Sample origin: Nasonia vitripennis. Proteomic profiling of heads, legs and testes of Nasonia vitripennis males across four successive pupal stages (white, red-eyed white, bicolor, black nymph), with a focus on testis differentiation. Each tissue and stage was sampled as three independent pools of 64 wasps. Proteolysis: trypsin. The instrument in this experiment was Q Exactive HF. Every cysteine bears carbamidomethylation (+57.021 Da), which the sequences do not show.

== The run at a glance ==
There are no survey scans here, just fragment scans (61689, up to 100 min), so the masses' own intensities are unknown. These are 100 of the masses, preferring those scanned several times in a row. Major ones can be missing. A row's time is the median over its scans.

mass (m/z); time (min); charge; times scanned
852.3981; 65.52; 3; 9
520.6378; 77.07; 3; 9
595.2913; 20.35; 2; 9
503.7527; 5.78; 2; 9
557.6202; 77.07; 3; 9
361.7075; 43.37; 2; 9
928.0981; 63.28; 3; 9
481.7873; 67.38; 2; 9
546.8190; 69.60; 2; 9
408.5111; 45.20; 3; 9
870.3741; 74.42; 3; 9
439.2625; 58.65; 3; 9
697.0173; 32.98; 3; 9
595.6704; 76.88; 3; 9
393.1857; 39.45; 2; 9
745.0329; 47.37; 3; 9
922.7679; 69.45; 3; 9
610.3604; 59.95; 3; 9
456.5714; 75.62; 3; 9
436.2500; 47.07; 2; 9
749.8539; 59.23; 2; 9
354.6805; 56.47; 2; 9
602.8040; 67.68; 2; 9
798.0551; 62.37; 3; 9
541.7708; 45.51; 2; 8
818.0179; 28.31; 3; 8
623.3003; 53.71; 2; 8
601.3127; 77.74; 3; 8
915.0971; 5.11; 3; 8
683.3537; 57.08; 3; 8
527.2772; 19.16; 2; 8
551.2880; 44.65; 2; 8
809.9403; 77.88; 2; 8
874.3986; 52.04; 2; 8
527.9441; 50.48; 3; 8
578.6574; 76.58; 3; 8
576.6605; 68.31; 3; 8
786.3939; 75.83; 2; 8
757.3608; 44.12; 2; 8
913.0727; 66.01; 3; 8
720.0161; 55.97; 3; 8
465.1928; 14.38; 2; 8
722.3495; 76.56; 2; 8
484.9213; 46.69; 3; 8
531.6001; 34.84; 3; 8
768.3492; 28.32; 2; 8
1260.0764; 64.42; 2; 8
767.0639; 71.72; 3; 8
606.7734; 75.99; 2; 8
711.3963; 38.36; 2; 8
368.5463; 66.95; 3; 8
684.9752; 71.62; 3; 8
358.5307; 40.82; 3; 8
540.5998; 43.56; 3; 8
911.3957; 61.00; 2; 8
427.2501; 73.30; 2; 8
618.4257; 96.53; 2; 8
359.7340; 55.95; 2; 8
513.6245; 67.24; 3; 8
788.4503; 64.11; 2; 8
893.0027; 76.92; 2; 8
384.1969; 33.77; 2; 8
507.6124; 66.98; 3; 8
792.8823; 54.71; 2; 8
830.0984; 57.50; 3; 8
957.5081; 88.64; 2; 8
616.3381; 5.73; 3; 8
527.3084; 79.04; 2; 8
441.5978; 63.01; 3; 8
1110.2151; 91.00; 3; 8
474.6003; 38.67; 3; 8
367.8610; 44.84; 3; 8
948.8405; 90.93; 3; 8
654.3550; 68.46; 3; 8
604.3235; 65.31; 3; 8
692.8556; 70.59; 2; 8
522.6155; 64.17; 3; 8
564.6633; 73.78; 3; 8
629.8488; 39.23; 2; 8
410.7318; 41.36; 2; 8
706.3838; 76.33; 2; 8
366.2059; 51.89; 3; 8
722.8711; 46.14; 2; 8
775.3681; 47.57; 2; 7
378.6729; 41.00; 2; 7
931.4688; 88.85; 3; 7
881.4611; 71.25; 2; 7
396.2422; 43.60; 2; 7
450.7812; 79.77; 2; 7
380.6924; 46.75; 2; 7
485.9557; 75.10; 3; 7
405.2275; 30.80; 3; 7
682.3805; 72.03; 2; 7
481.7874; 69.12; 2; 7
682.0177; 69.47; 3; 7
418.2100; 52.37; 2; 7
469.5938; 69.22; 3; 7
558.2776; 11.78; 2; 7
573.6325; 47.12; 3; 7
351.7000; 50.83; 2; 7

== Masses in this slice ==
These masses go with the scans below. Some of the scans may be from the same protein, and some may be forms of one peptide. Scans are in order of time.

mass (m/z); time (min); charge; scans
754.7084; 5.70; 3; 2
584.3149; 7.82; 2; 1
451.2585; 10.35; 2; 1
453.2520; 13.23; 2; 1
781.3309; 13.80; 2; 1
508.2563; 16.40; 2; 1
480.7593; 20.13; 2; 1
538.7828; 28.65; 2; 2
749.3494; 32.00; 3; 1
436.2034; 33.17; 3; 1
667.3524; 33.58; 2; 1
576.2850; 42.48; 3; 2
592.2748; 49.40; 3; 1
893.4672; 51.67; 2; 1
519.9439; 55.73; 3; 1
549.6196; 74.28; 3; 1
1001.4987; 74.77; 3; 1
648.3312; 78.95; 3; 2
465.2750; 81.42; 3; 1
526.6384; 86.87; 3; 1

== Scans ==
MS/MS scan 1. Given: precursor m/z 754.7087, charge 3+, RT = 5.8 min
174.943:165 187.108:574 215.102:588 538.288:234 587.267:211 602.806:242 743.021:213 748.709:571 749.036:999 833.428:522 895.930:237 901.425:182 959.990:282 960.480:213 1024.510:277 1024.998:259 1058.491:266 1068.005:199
Possible peptides: no confident match

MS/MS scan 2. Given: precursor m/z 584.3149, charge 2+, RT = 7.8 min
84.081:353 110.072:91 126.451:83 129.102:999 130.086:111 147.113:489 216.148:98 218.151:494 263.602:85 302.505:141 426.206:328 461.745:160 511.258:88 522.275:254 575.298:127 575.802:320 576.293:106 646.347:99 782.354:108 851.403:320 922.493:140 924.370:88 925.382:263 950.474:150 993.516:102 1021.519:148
Possible peptides:
- HRIDQGSGVAK, good
Source protein: Angio-associated migratory cell protein (A0A7M7HEF3)
What each peak is: imm K-NH3 84.081; imm H 110.072; y1-H2O+ 129.102; y1-NH3+ 130.086; y1+ 147.113; y2+ 218.151; b8++ 426.206; b10++ 511.258; b4+ 522.275; precursor-NH3++ 575.802; y7+ 646.347; b8+ 851.403; b9+ 950.474; a10+ 993.516; b10+ 1021.519

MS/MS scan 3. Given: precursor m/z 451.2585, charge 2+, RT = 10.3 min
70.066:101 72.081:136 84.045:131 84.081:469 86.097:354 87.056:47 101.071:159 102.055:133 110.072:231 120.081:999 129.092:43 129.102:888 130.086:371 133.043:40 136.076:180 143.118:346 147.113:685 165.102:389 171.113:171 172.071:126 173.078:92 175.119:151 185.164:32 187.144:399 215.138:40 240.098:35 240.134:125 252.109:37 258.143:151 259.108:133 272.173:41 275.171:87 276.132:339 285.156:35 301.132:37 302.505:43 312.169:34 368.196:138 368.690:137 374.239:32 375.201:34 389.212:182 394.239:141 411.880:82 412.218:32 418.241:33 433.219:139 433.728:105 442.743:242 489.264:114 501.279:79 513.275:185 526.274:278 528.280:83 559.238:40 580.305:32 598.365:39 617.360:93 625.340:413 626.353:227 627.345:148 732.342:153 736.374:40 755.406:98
Possible peptides:
- NGLKDVQK, firm
Source protein: H/ACA snoRNP protein NHP2 (100123283, A0A7M7H2C7)
What each peak is: imm V 72.081; imm Q-NH3 84.045; imm K-NH3 84.081; imm L/I 86.097; a1+ 87.056; imm Q 101.071; y1-H2O+ 129.102; y1-NH3+ 130.086; y1+ 147.113; b2+ 172.071; y2-NH3+ 258.143; y2+ 275.171; b3+ 285.156; y3+ 374.239; y7++ 394.239; precursor-NH3++ 442.743; y4+ 489.264; b5+ 528.280; y5+ 617.360; b6+ 627.345; b7+ 755.406
Another precursor seems to contribute: FQVHNGAK [z=2] - b2+ 276.132; b3+ 375.201; y4+ 389.212; y5+ 526.274; y6+ 625.340

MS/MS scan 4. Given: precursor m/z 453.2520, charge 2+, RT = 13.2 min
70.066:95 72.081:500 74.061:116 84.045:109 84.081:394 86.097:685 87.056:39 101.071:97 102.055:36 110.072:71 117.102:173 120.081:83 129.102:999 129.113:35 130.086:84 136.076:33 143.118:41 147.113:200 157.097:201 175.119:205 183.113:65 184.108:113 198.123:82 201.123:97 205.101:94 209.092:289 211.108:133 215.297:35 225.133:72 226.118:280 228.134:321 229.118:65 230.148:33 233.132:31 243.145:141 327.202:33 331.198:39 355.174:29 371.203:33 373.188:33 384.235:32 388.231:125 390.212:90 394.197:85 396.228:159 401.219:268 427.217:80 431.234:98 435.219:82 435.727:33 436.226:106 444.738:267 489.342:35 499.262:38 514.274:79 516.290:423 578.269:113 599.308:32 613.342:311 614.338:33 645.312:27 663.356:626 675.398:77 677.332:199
Possible peptides:
- NKFQVNR, firm
Source protein: tRNA (cytosine(34)-C(5))-methyltransferase (A0A7M7Q6Y7)
What each peak is: imm V 72.081; imm Q-NH3 84.045; imm K-NH3 84.081; a1+ 87.056; imm Q 101.071; imm F 120.081; imm R 129.113; y1+ 175.119; b2-H2O+ 225.133; b2-NH3+ 226.118; b2+ 243.145; y3-NH3+ 371.203; b3-NH3+ 373.188; y3+ 388.231; b3+ 390.212; y6++ 396.228; precursor-NH3++ 444.738; y4-NH3+ 499.262; y4+ 516.290; y5+ 663.356

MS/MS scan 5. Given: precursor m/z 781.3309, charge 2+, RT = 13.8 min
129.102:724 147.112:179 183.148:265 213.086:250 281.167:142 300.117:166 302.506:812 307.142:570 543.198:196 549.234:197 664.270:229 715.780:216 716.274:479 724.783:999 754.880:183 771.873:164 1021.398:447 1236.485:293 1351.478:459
Possible peptides:
- LPDSQDNQDNQCK, firm
Source protein: tRNA (cytosine(34)-C(5))-methyltransferase (A0A7M7Q6Y7)
What each peak is: y1-H2O+ 129.102; y1+ 147.112; a2+ 183.148; int PD 213.086; int PDS 300.117; y2+ 307.142; int PDSQD 543.198; y5+ 664.270; y12-H2O++ 715.780; y12-NH3++ 716.274; y12++ 724.783; y8+ 1021.398; y10+ 1236.485

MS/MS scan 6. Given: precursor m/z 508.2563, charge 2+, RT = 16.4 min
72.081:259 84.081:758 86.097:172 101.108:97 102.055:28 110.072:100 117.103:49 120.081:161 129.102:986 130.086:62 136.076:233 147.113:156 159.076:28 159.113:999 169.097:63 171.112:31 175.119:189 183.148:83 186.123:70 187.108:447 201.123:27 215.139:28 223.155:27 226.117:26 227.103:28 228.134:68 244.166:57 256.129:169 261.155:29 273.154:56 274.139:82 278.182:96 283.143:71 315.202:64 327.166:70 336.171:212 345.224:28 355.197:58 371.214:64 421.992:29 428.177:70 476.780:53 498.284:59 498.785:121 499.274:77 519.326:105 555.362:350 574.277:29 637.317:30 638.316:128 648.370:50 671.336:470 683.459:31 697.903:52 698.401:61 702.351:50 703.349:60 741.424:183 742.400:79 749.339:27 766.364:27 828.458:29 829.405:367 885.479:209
Possible peptides:
- SVSAPSGDAPK, firm
Source protein: Dihydrolipoamide acetyltransferase component of pyruvate dehydrogenase complex (A0A7M7IP70)
What each peak is: imm V 72.081; imm K-NH3 84.081; imm K 101.108; y1-H2O+ 129.102; y1-NH3+ 130.086; y1+ 147.113; a2+ 159.113; b2-H2O+ 169.097; b2+ 187.108; y2+ 244.166; b3-H2O+ 256.129; b3+ 274.139; y3+ 315.202; b4-H2O+ 327.166; y7++ 336.171; int VSAP 355.197; int PSGDA 428.177; y6+ 574.277; y7+ 671.336; y9+ 829.405
Another precursor seems to contribute: KGSPEQVLR [z=2] - y1+ 175.119; b2+ 186.123; b3+ 273.154; y6+ 741.424; y7+ 828.458; y8+ 885.479

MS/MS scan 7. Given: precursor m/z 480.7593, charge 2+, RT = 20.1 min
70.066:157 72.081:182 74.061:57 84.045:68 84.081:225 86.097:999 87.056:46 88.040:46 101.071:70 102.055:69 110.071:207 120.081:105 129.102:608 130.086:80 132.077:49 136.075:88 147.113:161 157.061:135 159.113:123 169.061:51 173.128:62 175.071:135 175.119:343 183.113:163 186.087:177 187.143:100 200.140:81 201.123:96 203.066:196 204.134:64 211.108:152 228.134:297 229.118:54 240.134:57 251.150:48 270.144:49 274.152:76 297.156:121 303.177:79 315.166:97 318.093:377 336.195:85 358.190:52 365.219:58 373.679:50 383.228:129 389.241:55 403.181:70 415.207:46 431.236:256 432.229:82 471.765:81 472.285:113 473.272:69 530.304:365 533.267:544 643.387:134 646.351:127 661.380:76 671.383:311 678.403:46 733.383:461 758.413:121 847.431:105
Possible peptides:
- LNSITQER, firm
Source protein: tRNA (cytosine(34)-C(5))-methyltransferase (A0A7M7Q6Y7)
What each peak is: imm T 74.061; imm E-H2O 84.045; imm L/I 86.097; imm N 87.056; imm Q 101.071; imm E 102.055; y1+ 175.119; a2+ 200.140; b2-NH3+ 211.108; b2+ 228.134; b3-H2O+ 297.156; b3+ 315.166; y6-H2O++ 358.190; y7-H2O++ 415.207; y4+ 533.267; y5+ 646.351; y6+ 733.383; y7+ 847.431

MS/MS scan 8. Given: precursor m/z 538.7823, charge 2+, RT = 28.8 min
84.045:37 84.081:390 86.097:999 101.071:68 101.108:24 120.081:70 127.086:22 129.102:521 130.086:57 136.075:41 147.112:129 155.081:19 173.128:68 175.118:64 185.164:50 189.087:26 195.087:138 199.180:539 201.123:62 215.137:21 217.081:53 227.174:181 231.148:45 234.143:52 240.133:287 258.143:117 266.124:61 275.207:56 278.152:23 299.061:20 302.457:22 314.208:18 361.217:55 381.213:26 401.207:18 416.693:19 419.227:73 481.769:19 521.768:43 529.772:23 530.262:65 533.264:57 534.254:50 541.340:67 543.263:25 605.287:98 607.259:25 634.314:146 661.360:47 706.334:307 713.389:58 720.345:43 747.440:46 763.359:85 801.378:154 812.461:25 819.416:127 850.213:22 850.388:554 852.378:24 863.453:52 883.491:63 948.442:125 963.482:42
Possible peptides:
- LLSETGDSVR, good
Source protein: tRNA (cytosine(34)-C(5))-methyltransferase (A0A7M7Q6Y7)
What each peak is: imm E-H2O 84.045; imm L/I 86.097; int LS-CO 173.128; y1+ 175.118; int SE-CO 189.087; a2+ 199.180; int LS 201.123; int SE 217.081; b2+ 227.174; b3+ 314.208; y3+ 361.217; y8-H2O++ 416.693; precursor-H2O++ 529.772; precursor-NH3++ 530.262; y5+ 533.264; y6+ 634.314; y7+ 763.359; y8+ 850.388; y9+ 963.482
Another precursor seems to contribute: GSLLTADSNAK [z=2] - y1+ 147.112; b3+ 258.143; y4+ 419.227; y5+ 534.254; y6+ 605.287; y7+ 706.334; y8+ 819.416

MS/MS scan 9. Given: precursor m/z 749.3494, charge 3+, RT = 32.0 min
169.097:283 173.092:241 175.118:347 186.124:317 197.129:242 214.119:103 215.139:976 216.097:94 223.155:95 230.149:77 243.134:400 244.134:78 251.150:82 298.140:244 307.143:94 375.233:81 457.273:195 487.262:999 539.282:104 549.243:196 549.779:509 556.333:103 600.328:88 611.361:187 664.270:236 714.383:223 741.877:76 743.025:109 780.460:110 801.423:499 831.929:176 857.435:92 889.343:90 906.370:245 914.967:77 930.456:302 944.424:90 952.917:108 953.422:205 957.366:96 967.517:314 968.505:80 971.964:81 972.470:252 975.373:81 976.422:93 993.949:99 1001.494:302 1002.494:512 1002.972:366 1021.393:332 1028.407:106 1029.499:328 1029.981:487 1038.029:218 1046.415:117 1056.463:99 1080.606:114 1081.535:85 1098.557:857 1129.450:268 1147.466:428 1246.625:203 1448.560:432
Compared with scan 5, this peptide measures about 684.38 Da heavier. The peaks in common include that scan's y2+, y5+ and y8+.
Possible peptides:
- EIVNTKLPDSQDNQDNQCK, good
Source protein: tRNA (cytosine(34)-C(5))-methyltransferase (A0A7M7Q6Y7)
What each peak is: a2+ 215.139; b2+ 243.134; y2+ 307.143; int NTKL 457.273; b5-H2O+ 539.282; y4+ 549.243; y5+ 664.270; b7-H2O+ 780.460; y7-NH3+ 889.343; y7+ 906.370; y16-NH3++ 944.424; y16++ 952.917; y16++ isotope 953.422; y17-NH3++ 993.949; y8+ 1021.393; y12+ 1448.560
Another precursor seems to contribute: ESFGHESNSATPAESNLPSQR [z=3] - y1+ 175.118; y4+ 487.262; y6+ 714.383; y7+ 801.423; y8+ 930.456; b9+ 975.373; y9+ 1001.494; b10+ 1046.415; y10+ 1098.557; b11+ 1147.466

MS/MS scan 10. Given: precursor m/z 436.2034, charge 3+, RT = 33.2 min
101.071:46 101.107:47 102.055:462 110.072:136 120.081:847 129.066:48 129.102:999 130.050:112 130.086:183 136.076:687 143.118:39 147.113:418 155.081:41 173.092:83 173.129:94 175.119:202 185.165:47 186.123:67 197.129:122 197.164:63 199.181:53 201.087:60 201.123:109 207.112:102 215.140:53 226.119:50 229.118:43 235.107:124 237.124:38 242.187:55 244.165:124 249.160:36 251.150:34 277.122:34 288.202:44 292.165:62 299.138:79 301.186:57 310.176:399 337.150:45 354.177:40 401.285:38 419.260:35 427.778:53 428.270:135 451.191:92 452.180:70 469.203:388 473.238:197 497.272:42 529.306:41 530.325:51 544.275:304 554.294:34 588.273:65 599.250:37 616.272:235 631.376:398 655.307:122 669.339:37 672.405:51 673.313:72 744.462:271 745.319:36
Possible peptides:
- ENKDFEAYYK, firm
Source protein: tRNA (cytosine(34)-C(5))-methyltransferase (A0A7M7Q6Y7)
What each peak is: imm K 101.107; a1+ 102.055; imm F 120.081; y1-H2O+ 129.102; y1-NH3+ 130.086; imm Y 136.076; y1+ 147.113; int EA-CO 173.092; int EA 201.087; b4-H2O++ 235.107; y3++ 237.124; y2-H2O+ 292.165; y2+ 310.176; b3-H2O+ 354.177; b4-H2O+ 469.203; y3+ 473.238; y4+ 544.275; b5-H2O+ 616.272; y5-H2O+ 655.307; y5+ 673.313; b6-H2O+ 745.319

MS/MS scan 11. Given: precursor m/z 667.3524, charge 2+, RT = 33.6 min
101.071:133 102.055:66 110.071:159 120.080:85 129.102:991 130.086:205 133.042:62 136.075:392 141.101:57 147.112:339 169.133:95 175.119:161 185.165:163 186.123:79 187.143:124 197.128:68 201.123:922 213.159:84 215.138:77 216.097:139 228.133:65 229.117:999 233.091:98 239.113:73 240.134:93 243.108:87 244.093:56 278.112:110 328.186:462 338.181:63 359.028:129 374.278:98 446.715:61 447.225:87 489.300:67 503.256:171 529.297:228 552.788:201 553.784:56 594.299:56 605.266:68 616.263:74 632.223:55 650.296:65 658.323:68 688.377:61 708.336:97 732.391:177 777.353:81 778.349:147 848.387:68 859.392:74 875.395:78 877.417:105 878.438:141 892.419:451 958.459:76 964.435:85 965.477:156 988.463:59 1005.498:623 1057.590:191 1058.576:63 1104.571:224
Possible peptides:
- DIVLCNEDKVK picked at isotope +1, firm
Source protein: tRNA (cytosine(34)-C(5))-methyltransferase (A0A7M7Q6Y7)
What each peak is: imm E 102.055; y1-H2O+ 129.102; y1-NH3+ 130.086; imm C(cam) 133.042; y1+ 147.112; int IV-CO 185.165; a2+ 201.123; int IV 213.159; int NE-CO 216.097; b2+ 229.117; int NE 244.093; b3+ 328.186; y3+ 374.278; y7++ 446.715; y4+ 489.300; y8++ 503.256; y9++ 552.788; precursor-NH3++ 658.323; y6+ 732.391; y7-NH3+ 875.395; y7+ 892.419; y8-NH3+ 988.463; y8+ 1005.498; y9+ 1104.571

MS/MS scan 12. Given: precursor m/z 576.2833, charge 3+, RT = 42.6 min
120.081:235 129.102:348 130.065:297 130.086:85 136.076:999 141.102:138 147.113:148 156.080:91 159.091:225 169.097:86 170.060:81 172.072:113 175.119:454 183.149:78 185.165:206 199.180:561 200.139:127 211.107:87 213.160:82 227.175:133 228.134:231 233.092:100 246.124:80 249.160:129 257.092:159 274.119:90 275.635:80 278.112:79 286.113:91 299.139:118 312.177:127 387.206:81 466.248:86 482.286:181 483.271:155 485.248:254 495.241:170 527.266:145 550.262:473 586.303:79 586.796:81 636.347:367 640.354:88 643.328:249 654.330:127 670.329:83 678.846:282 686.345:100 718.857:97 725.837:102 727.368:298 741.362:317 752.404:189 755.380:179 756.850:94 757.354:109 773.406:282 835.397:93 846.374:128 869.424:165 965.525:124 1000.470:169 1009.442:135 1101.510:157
Possible peptides:
- WSPANGNNLHGIQYR, firm
Source protein: tRNA (cytosine(34)-C(5))-methyltransferase (A0A7M7Q6Y7)
What each peak is: imm Y 136.076; imm W 159.091; y1+ 175.119; a2+ 246.124; b2+ 274.119; int NGN 286.113; y6++ 387.206; y13+++ 485.248; y10++ 586.303; y5+ 636.347; y11++ 643.328; y12-NH3++ 670.329; y12++ 678.846; y13-NH3++ 718.857; y13++ 727.368; y6+ 773.406

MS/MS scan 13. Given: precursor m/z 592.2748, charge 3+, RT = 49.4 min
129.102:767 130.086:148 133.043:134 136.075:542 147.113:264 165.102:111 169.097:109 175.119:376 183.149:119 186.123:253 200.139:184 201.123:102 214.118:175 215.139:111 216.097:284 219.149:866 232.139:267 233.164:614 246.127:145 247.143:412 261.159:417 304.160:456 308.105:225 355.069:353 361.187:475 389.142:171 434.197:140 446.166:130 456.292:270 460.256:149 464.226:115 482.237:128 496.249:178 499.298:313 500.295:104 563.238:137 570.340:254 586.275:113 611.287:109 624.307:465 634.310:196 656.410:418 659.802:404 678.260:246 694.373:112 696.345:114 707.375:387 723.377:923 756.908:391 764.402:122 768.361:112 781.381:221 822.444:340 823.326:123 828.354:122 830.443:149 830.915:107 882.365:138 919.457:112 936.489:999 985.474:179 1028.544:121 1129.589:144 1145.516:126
Possible peptides:
- HTGSVFCGFFSKDER picked at isotope +1, good
Source protein: Angio-associated migratory cell protein (A0A7M7HEF3)
What each peak is: imm C(cam) 133.043; y1+ 175.119; y2+ 304.160; b5-H2O+ 464.226; b5+ 482.237; b6-H2O+ 611.287; y5+ 634.310; y13++ 768.361; y6+ 781.381; b8-H2O+ 828.354; y8+ 985.474; y9+ 1145.516

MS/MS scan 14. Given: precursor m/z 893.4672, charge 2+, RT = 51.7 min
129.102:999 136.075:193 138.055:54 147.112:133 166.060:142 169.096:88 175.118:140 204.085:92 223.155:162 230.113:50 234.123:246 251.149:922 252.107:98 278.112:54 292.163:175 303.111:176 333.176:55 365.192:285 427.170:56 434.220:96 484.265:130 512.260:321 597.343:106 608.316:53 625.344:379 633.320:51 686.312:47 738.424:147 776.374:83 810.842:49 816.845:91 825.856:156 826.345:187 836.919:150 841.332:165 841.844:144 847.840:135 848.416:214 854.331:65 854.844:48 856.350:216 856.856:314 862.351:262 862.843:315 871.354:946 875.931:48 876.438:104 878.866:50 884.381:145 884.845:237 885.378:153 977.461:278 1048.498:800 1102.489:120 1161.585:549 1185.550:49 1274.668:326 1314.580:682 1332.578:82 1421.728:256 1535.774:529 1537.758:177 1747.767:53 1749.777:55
Possible peptides:
- LHNFLIAETNSGNISR, firm
Source protein: tRNA (cytosine(34)-C(5))-methyltransferase (A0A7M7Q6Y7)
What each peak is: y1+ 175.118; a2+ 223.155; b2+ 251.149; int HN 252.107; b3+ 365.192; a4+ 484.265; b4+ 512.260; b5-NH3+ 608.316; b5+ 625.344; b6+ 738.424; y15++ 836.919; y8+ 848.416; y9+ 977.461; y10+ 1048.498; y11+ 1161.585; y12+ 1274.668; y13+ 1421.728; y14+ 1535.774

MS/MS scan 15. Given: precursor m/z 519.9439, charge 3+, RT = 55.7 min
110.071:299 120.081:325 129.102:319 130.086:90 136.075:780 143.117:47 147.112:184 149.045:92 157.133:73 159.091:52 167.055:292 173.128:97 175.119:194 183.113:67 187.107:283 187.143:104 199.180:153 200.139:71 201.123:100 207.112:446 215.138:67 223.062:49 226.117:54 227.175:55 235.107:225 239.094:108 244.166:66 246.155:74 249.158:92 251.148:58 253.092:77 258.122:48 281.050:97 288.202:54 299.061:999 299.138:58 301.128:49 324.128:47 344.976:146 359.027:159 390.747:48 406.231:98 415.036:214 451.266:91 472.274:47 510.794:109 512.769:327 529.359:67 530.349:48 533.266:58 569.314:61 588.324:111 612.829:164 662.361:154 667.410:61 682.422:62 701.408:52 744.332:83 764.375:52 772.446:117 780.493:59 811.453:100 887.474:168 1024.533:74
Possible peptides:
- AYVSIHDAIHYLR, firm
Source protein: tRNA (cytosine(34)-C(5))-methyltransferase (A0A7M7Q6Y7)
What each peak is: imm H 110.071; imm Y 136.075; y1+ 175.119; a2+ 207.112; b2+ 235.107; y2+ 288.202; int HDA 324.128; y3+ 451.266; y8++ 512.769; y9++ 569.314; y4+ 588.324; y10++ 612.829; y11++ 662.361; y5+ 701.408; y6+ 772.446; y7+ 887.474; y8+ 1024.533

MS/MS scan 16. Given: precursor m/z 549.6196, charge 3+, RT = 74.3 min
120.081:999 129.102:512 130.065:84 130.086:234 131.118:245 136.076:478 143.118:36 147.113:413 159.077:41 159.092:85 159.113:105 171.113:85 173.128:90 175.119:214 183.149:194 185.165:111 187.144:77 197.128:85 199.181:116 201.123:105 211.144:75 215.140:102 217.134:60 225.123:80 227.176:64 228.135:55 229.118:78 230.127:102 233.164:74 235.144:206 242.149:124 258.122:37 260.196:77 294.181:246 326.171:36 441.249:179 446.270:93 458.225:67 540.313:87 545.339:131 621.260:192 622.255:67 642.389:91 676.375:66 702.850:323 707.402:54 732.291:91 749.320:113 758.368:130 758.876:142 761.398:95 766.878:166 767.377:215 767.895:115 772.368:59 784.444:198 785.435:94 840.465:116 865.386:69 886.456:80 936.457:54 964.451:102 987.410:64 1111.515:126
Possible peptides:
- LQGYREDPFVFFK picked at isotope +1, firm
Source protein: tRNA (cytosine(34)-C(5))-methyltransferase (A0A7M7Q6Y7)
What each peak is: imm F 120.081; y1-H2O+ 129.102; y1-NH3+ 130.086; imm Y 136.076; y1+ 147.113; b2-NH3+ 225.123; b2+ 242.149; y2+ 294.181; y3+ 441.249; y4+ 540.313; y11++ 702.850; y12-NH3++ 758.368; y12-NH3++ isotope 758.876; y12++ 766.878; y12++ isotope 767.377; y6+ 784.444

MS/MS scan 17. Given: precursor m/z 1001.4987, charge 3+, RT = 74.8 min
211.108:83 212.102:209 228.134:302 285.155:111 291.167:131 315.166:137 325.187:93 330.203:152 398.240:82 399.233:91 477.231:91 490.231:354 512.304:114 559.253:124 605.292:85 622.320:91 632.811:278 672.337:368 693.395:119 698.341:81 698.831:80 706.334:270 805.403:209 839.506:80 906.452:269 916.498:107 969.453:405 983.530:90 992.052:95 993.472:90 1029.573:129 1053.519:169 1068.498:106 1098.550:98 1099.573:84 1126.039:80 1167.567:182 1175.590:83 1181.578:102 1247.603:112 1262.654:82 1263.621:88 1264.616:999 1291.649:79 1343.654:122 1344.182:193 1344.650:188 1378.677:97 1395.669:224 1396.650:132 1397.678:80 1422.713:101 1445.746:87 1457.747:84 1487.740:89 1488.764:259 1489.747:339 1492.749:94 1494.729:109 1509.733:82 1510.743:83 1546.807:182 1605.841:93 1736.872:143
Possible peptides:
- LNSPNILITNHDSSVMPNFTVTQADGSK picked at isotope +2, firm
Source protein: tRNA (cytosine(34)-C(5))-methyltransferase (A0A7M7Q6Y7)
What each peak is: b2-NH3+ 211.108; int PN 212.102; b2+ 228.134; y3+ 291.167; b3+ 315.166; int PNI 325.187; y5+ 477.231; y6+ 605.292; b6-NH3+ 622.320; y12++ 632.811; y13++ 698.341; y7+ 706.334; y8+ 805.403; y9+ 906.452; y10+ 1053.519; y20++ 1068.498; b20++ 1098.550; y11+ 1167.567; y22++ 1181.578; y12-NH3+ 1247.603; y12+ 1264.616; y25++ 1343.654; y26-NH3++ 1378.677; y13+ 1395.669; b14-H2O+ 1488.764; b14-NH3+ 1489.747; y14+ 1494.729; b15+ 1605.841; b16+ 1736.872

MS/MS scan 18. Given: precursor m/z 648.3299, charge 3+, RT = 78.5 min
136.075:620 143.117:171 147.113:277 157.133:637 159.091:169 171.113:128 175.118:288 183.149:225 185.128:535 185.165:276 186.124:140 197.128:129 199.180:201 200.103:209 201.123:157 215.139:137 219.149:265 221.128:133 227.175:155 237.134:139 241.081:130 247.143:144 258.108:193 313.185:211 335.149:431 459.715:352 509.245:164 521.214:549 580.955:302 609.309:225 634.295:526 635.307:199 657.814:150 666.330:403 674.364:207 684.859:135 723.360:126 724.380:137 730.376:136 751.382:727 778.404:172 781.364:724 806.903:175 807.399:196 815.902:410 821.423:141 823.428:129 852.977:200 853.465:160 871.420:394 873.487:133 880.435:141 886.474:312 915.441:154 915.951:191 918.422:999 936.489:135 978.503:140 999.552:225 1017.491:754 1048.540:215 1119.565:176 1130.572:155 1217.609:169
Possible peptides:
- LAQEGLNSIVHFIGECR, firm
Source protein: tRNA (cytosine(34)-C(5))-methyltransferase (A0A7M7Q6Y7)
What each peak is: int GL-CO 143.117; a2+ 157.133; int GL 171.113; y1+ 175.118; b2+ 185.128; int AQ 200.103; int SI 201.123; int VH 237.134; int QE 258.108; b3+ 313.185; y2+ 335.149; y7++ 459.715; y8++ 509.245; y4+ 521.214; y10++ 609.309; y5+ 634.295; y11-NH3++ 657.814; y11++ 666.330; y13++ 751.382; y6+ 781.364; y14-H2O++ 806.903; y14-NH3++ 807.399; y14++ 815.902; y15-NH3++ 871.420; y16++ 915.441; y7+ 918.422; y8+ 1017.491; y9+ 1130.572; y10+ 1217.609

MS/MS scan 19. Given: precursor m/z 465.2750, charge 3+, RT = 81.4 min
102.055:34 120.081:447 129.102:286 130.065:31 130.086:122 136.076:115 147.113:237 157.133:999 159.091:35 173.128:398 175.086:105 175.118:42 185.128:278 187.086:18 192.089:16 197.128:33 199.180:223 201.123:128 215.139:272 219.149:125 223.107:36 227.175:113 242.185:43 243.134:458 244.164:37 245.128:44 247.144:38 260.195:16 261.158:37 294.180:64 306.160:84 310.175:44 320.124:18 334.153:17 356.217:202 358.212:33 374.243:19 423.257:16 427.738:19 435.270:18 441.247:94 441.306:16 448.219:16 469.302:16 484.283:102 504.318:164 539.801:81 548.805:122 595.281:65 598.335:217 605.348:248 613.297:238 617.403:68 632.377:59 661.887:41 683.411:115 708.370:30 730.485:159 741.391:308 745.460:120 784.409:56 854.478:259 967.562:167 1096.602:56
Possible peptides:
- ALLEIIKGDFFK, firm
Source protein: tRNA (cytosine(34)-C(5))-methyltransferase (A0A7M7Q6Y7)
What each peak is: imm E 102.055; imm F 120.081; y1-H2O+ 129.102; y1-NH3+ 130.086; y1+ 147.113; a2+ 157.133; b2+ 185.128; int LL-CO 199.180; int LE-CO 215.139; int LL 227.175; int IK 242.185; int LE 243.134; y2+ 294.180; int GDF 320.124; int LLE 356.217; y7++ 427.738; y3+ 441.247; int KGDF 448.219; int LLEI 469.302; y8++ 484.283; y9-H2O++ 539.801; y9++ 548.805; y5-H2O+ 595.281; y10++ 605.348; y5+ 613.297; y11++ 661.887; y6+ 741.391; y7+ 854.478; y8+ 967.562; y9+ 1096.602

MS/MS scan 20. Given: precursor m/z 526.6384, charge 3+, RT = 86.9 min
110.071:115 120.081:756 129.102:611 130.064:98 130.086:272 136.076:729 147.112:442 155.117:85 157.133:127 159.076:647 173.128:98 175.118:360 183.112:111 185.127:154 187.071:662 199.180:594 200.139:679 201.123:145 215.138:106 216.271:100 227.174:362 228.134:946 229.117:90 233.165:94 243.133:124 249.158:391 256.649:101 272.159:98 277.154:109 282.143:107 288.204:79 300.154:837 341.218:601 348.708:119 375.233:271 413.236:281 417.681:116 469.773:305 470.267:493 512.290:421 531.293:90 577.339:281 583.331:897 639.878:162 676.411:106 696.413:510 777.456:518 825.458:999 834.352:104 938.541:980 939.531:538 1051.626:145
Possible peptides:
- DALLNIIELAHSLR, firm
Source protein: von Willebrand factor A domain-containing protein 8 (A0A7M7PXJ4)
What each peak is: imm H 110.071; int AL-CO 157.133; a2+ 159.076; int SL-CO 173.128; y1+ 175.118; int SL-H2O 183.112; int AL 185.127; b2+ 187.071; int LL-CO 199.180; int LN-CO 200.139; int SL 201.123; int IE-CO 215.138; int LL 227.174; int LN 228.134; int IE 243.133; y4++ 256.649; a3+ 272.159; b3-H2O+ 282.143; y2+ 288.204; b3+ 300.154; int LLN 341.218; y6++ 348.708; y3+ 375.233; b4+ 413.236; y8++ 469.773; y4+ 512.290; y5+ 583.331; y11++ 639.878; y6+ 696.413; y7+ 825.458; y8+ 938.541; y9+ 1051.626

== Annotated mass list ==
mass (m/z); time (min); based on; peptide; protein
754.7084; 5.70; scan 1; unlabelled; -
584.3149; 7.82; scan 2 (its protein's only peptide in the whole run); HRIDQGSGVAK; Angio-associated migratory cell protein (A0A7M7HEF3) (rests on one peptide)
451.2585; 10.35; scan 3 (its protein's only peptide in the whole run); NGLKDVQK; H/ACA snoRNP protein NHP2 (A0A7M7H2C7) (rests on one peptide)
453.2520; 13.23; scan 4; NKFQVNR; tRNA (cytosine(34)-C(5))-methyltransferase (A0A7M7Q6Y7)
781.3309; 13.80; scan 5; LPDSQDNQDNQCK; tRNA (cytosine(34)-C(5))-methyltransferase (A0A7M7Q6Y7)
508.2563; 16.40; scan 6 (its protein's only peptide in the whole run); SVSAPSGDAPK; Dihydrolipoamide acetyltransferase component of pyruvate dehydrogenase complex (A0A7M7IP70) (rests on one peptide)
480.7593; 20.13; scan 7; LNSITQER; tRNA (cytosine(34)-C(5))-methyltransferase (A0A7M7Q6Y7)
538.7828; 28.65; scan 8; LLSETGDSVR; tRNA (cytosine(34)-C(5))-methyltransferase (A0A7M7Q6Y7)
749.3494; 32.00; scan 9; EIVNTKLPDSQDNQDNQCK; tRNA (cytosine(34)-C(5))-methyltransferase (A0A7M7Q6Y7)
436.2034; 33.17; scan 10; ENKDFEAYYK; tRNA (cytosine(34)-C(5))-methyltransferase (A0A7M7Q6Y7)
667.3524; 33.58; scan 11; DIVLCNEDKVK picked at isotope +1; tRNA (cytosine(34)-C(5))-methyltransferase (A0A7M7Q6Y7)
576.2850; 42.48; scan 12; WSPANGNNLHGIQYR; tRNA (cytosine(34)-C(5))-methyltransferase (A0A7M7Q6Y7)
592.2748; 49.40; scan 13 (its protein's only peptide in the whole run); HTGSVFCGFFSKDER picked at isotope +1; Angio-associated migratory cell protein (A0A7M7HEF3) (rests on one peptide)
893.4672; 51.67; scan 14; LHNFLIAETNSGNISR; tRNA (cytosine(34)-C(5))-methyltransferase (A0A7M7Q6Y7)
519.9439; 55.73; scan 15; AYVSIHDAIHYLR; tRNA (cytosine(34)-C(5))-methyltransferase (A0A7M7Q6Y7)
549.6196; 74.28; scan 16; LQGYREDPFVFFK picked at isotope +1; tRNA (cytosine(34)-C(5))-methyltransferase (A0A7M7Q6Y7)
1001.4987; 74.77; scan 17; LNSPNILITNHDSSVMPNFTVTQADGSK picked at isotope +2; tRNA (cytosine(34)-C(5))-methyltransferase (A0A7M7Q6Y7)
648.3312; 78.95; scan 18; LAQEGLNSIVHFIGECR; tRNA (cytosine(34)-C(5))-methyltransferase (A0A7M7Q6Y7)
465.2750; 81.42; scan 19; ALLEIIKGDFFK; tRNA (cytosine(34)-C(5))-methyltransferase (A0A7M7Q6Y7)
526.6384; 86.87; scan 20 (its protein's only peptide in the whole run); DALLNIIELAHSLR; von Willebrand factor A domain-containing protein 8 (A0A7M7PXJ4) (rests on one peptide)

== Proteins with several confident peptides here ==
- Scans 2 and 13: 2 peptides of Angio-associated migratory cell protein (A0A7M7HEF3). These scans cover residues 73-87 and 339-349 of its 418 residues.
- Scans 4, 5, 7, 8, 9, 10, 11, 12, 14, 15, 16, 17, 18 and 19: 14 peptides of tRNA (cytosine(34)-C(5))-methyltransferase (A0A7M7Q6Y7). These scans cover residues 41-50, 86-116, 150-165, 236-263, 293-307, 341-350, 491-503, 549-559, 582-598, 625-632, 671-683 and 695-701 of its 737 residues.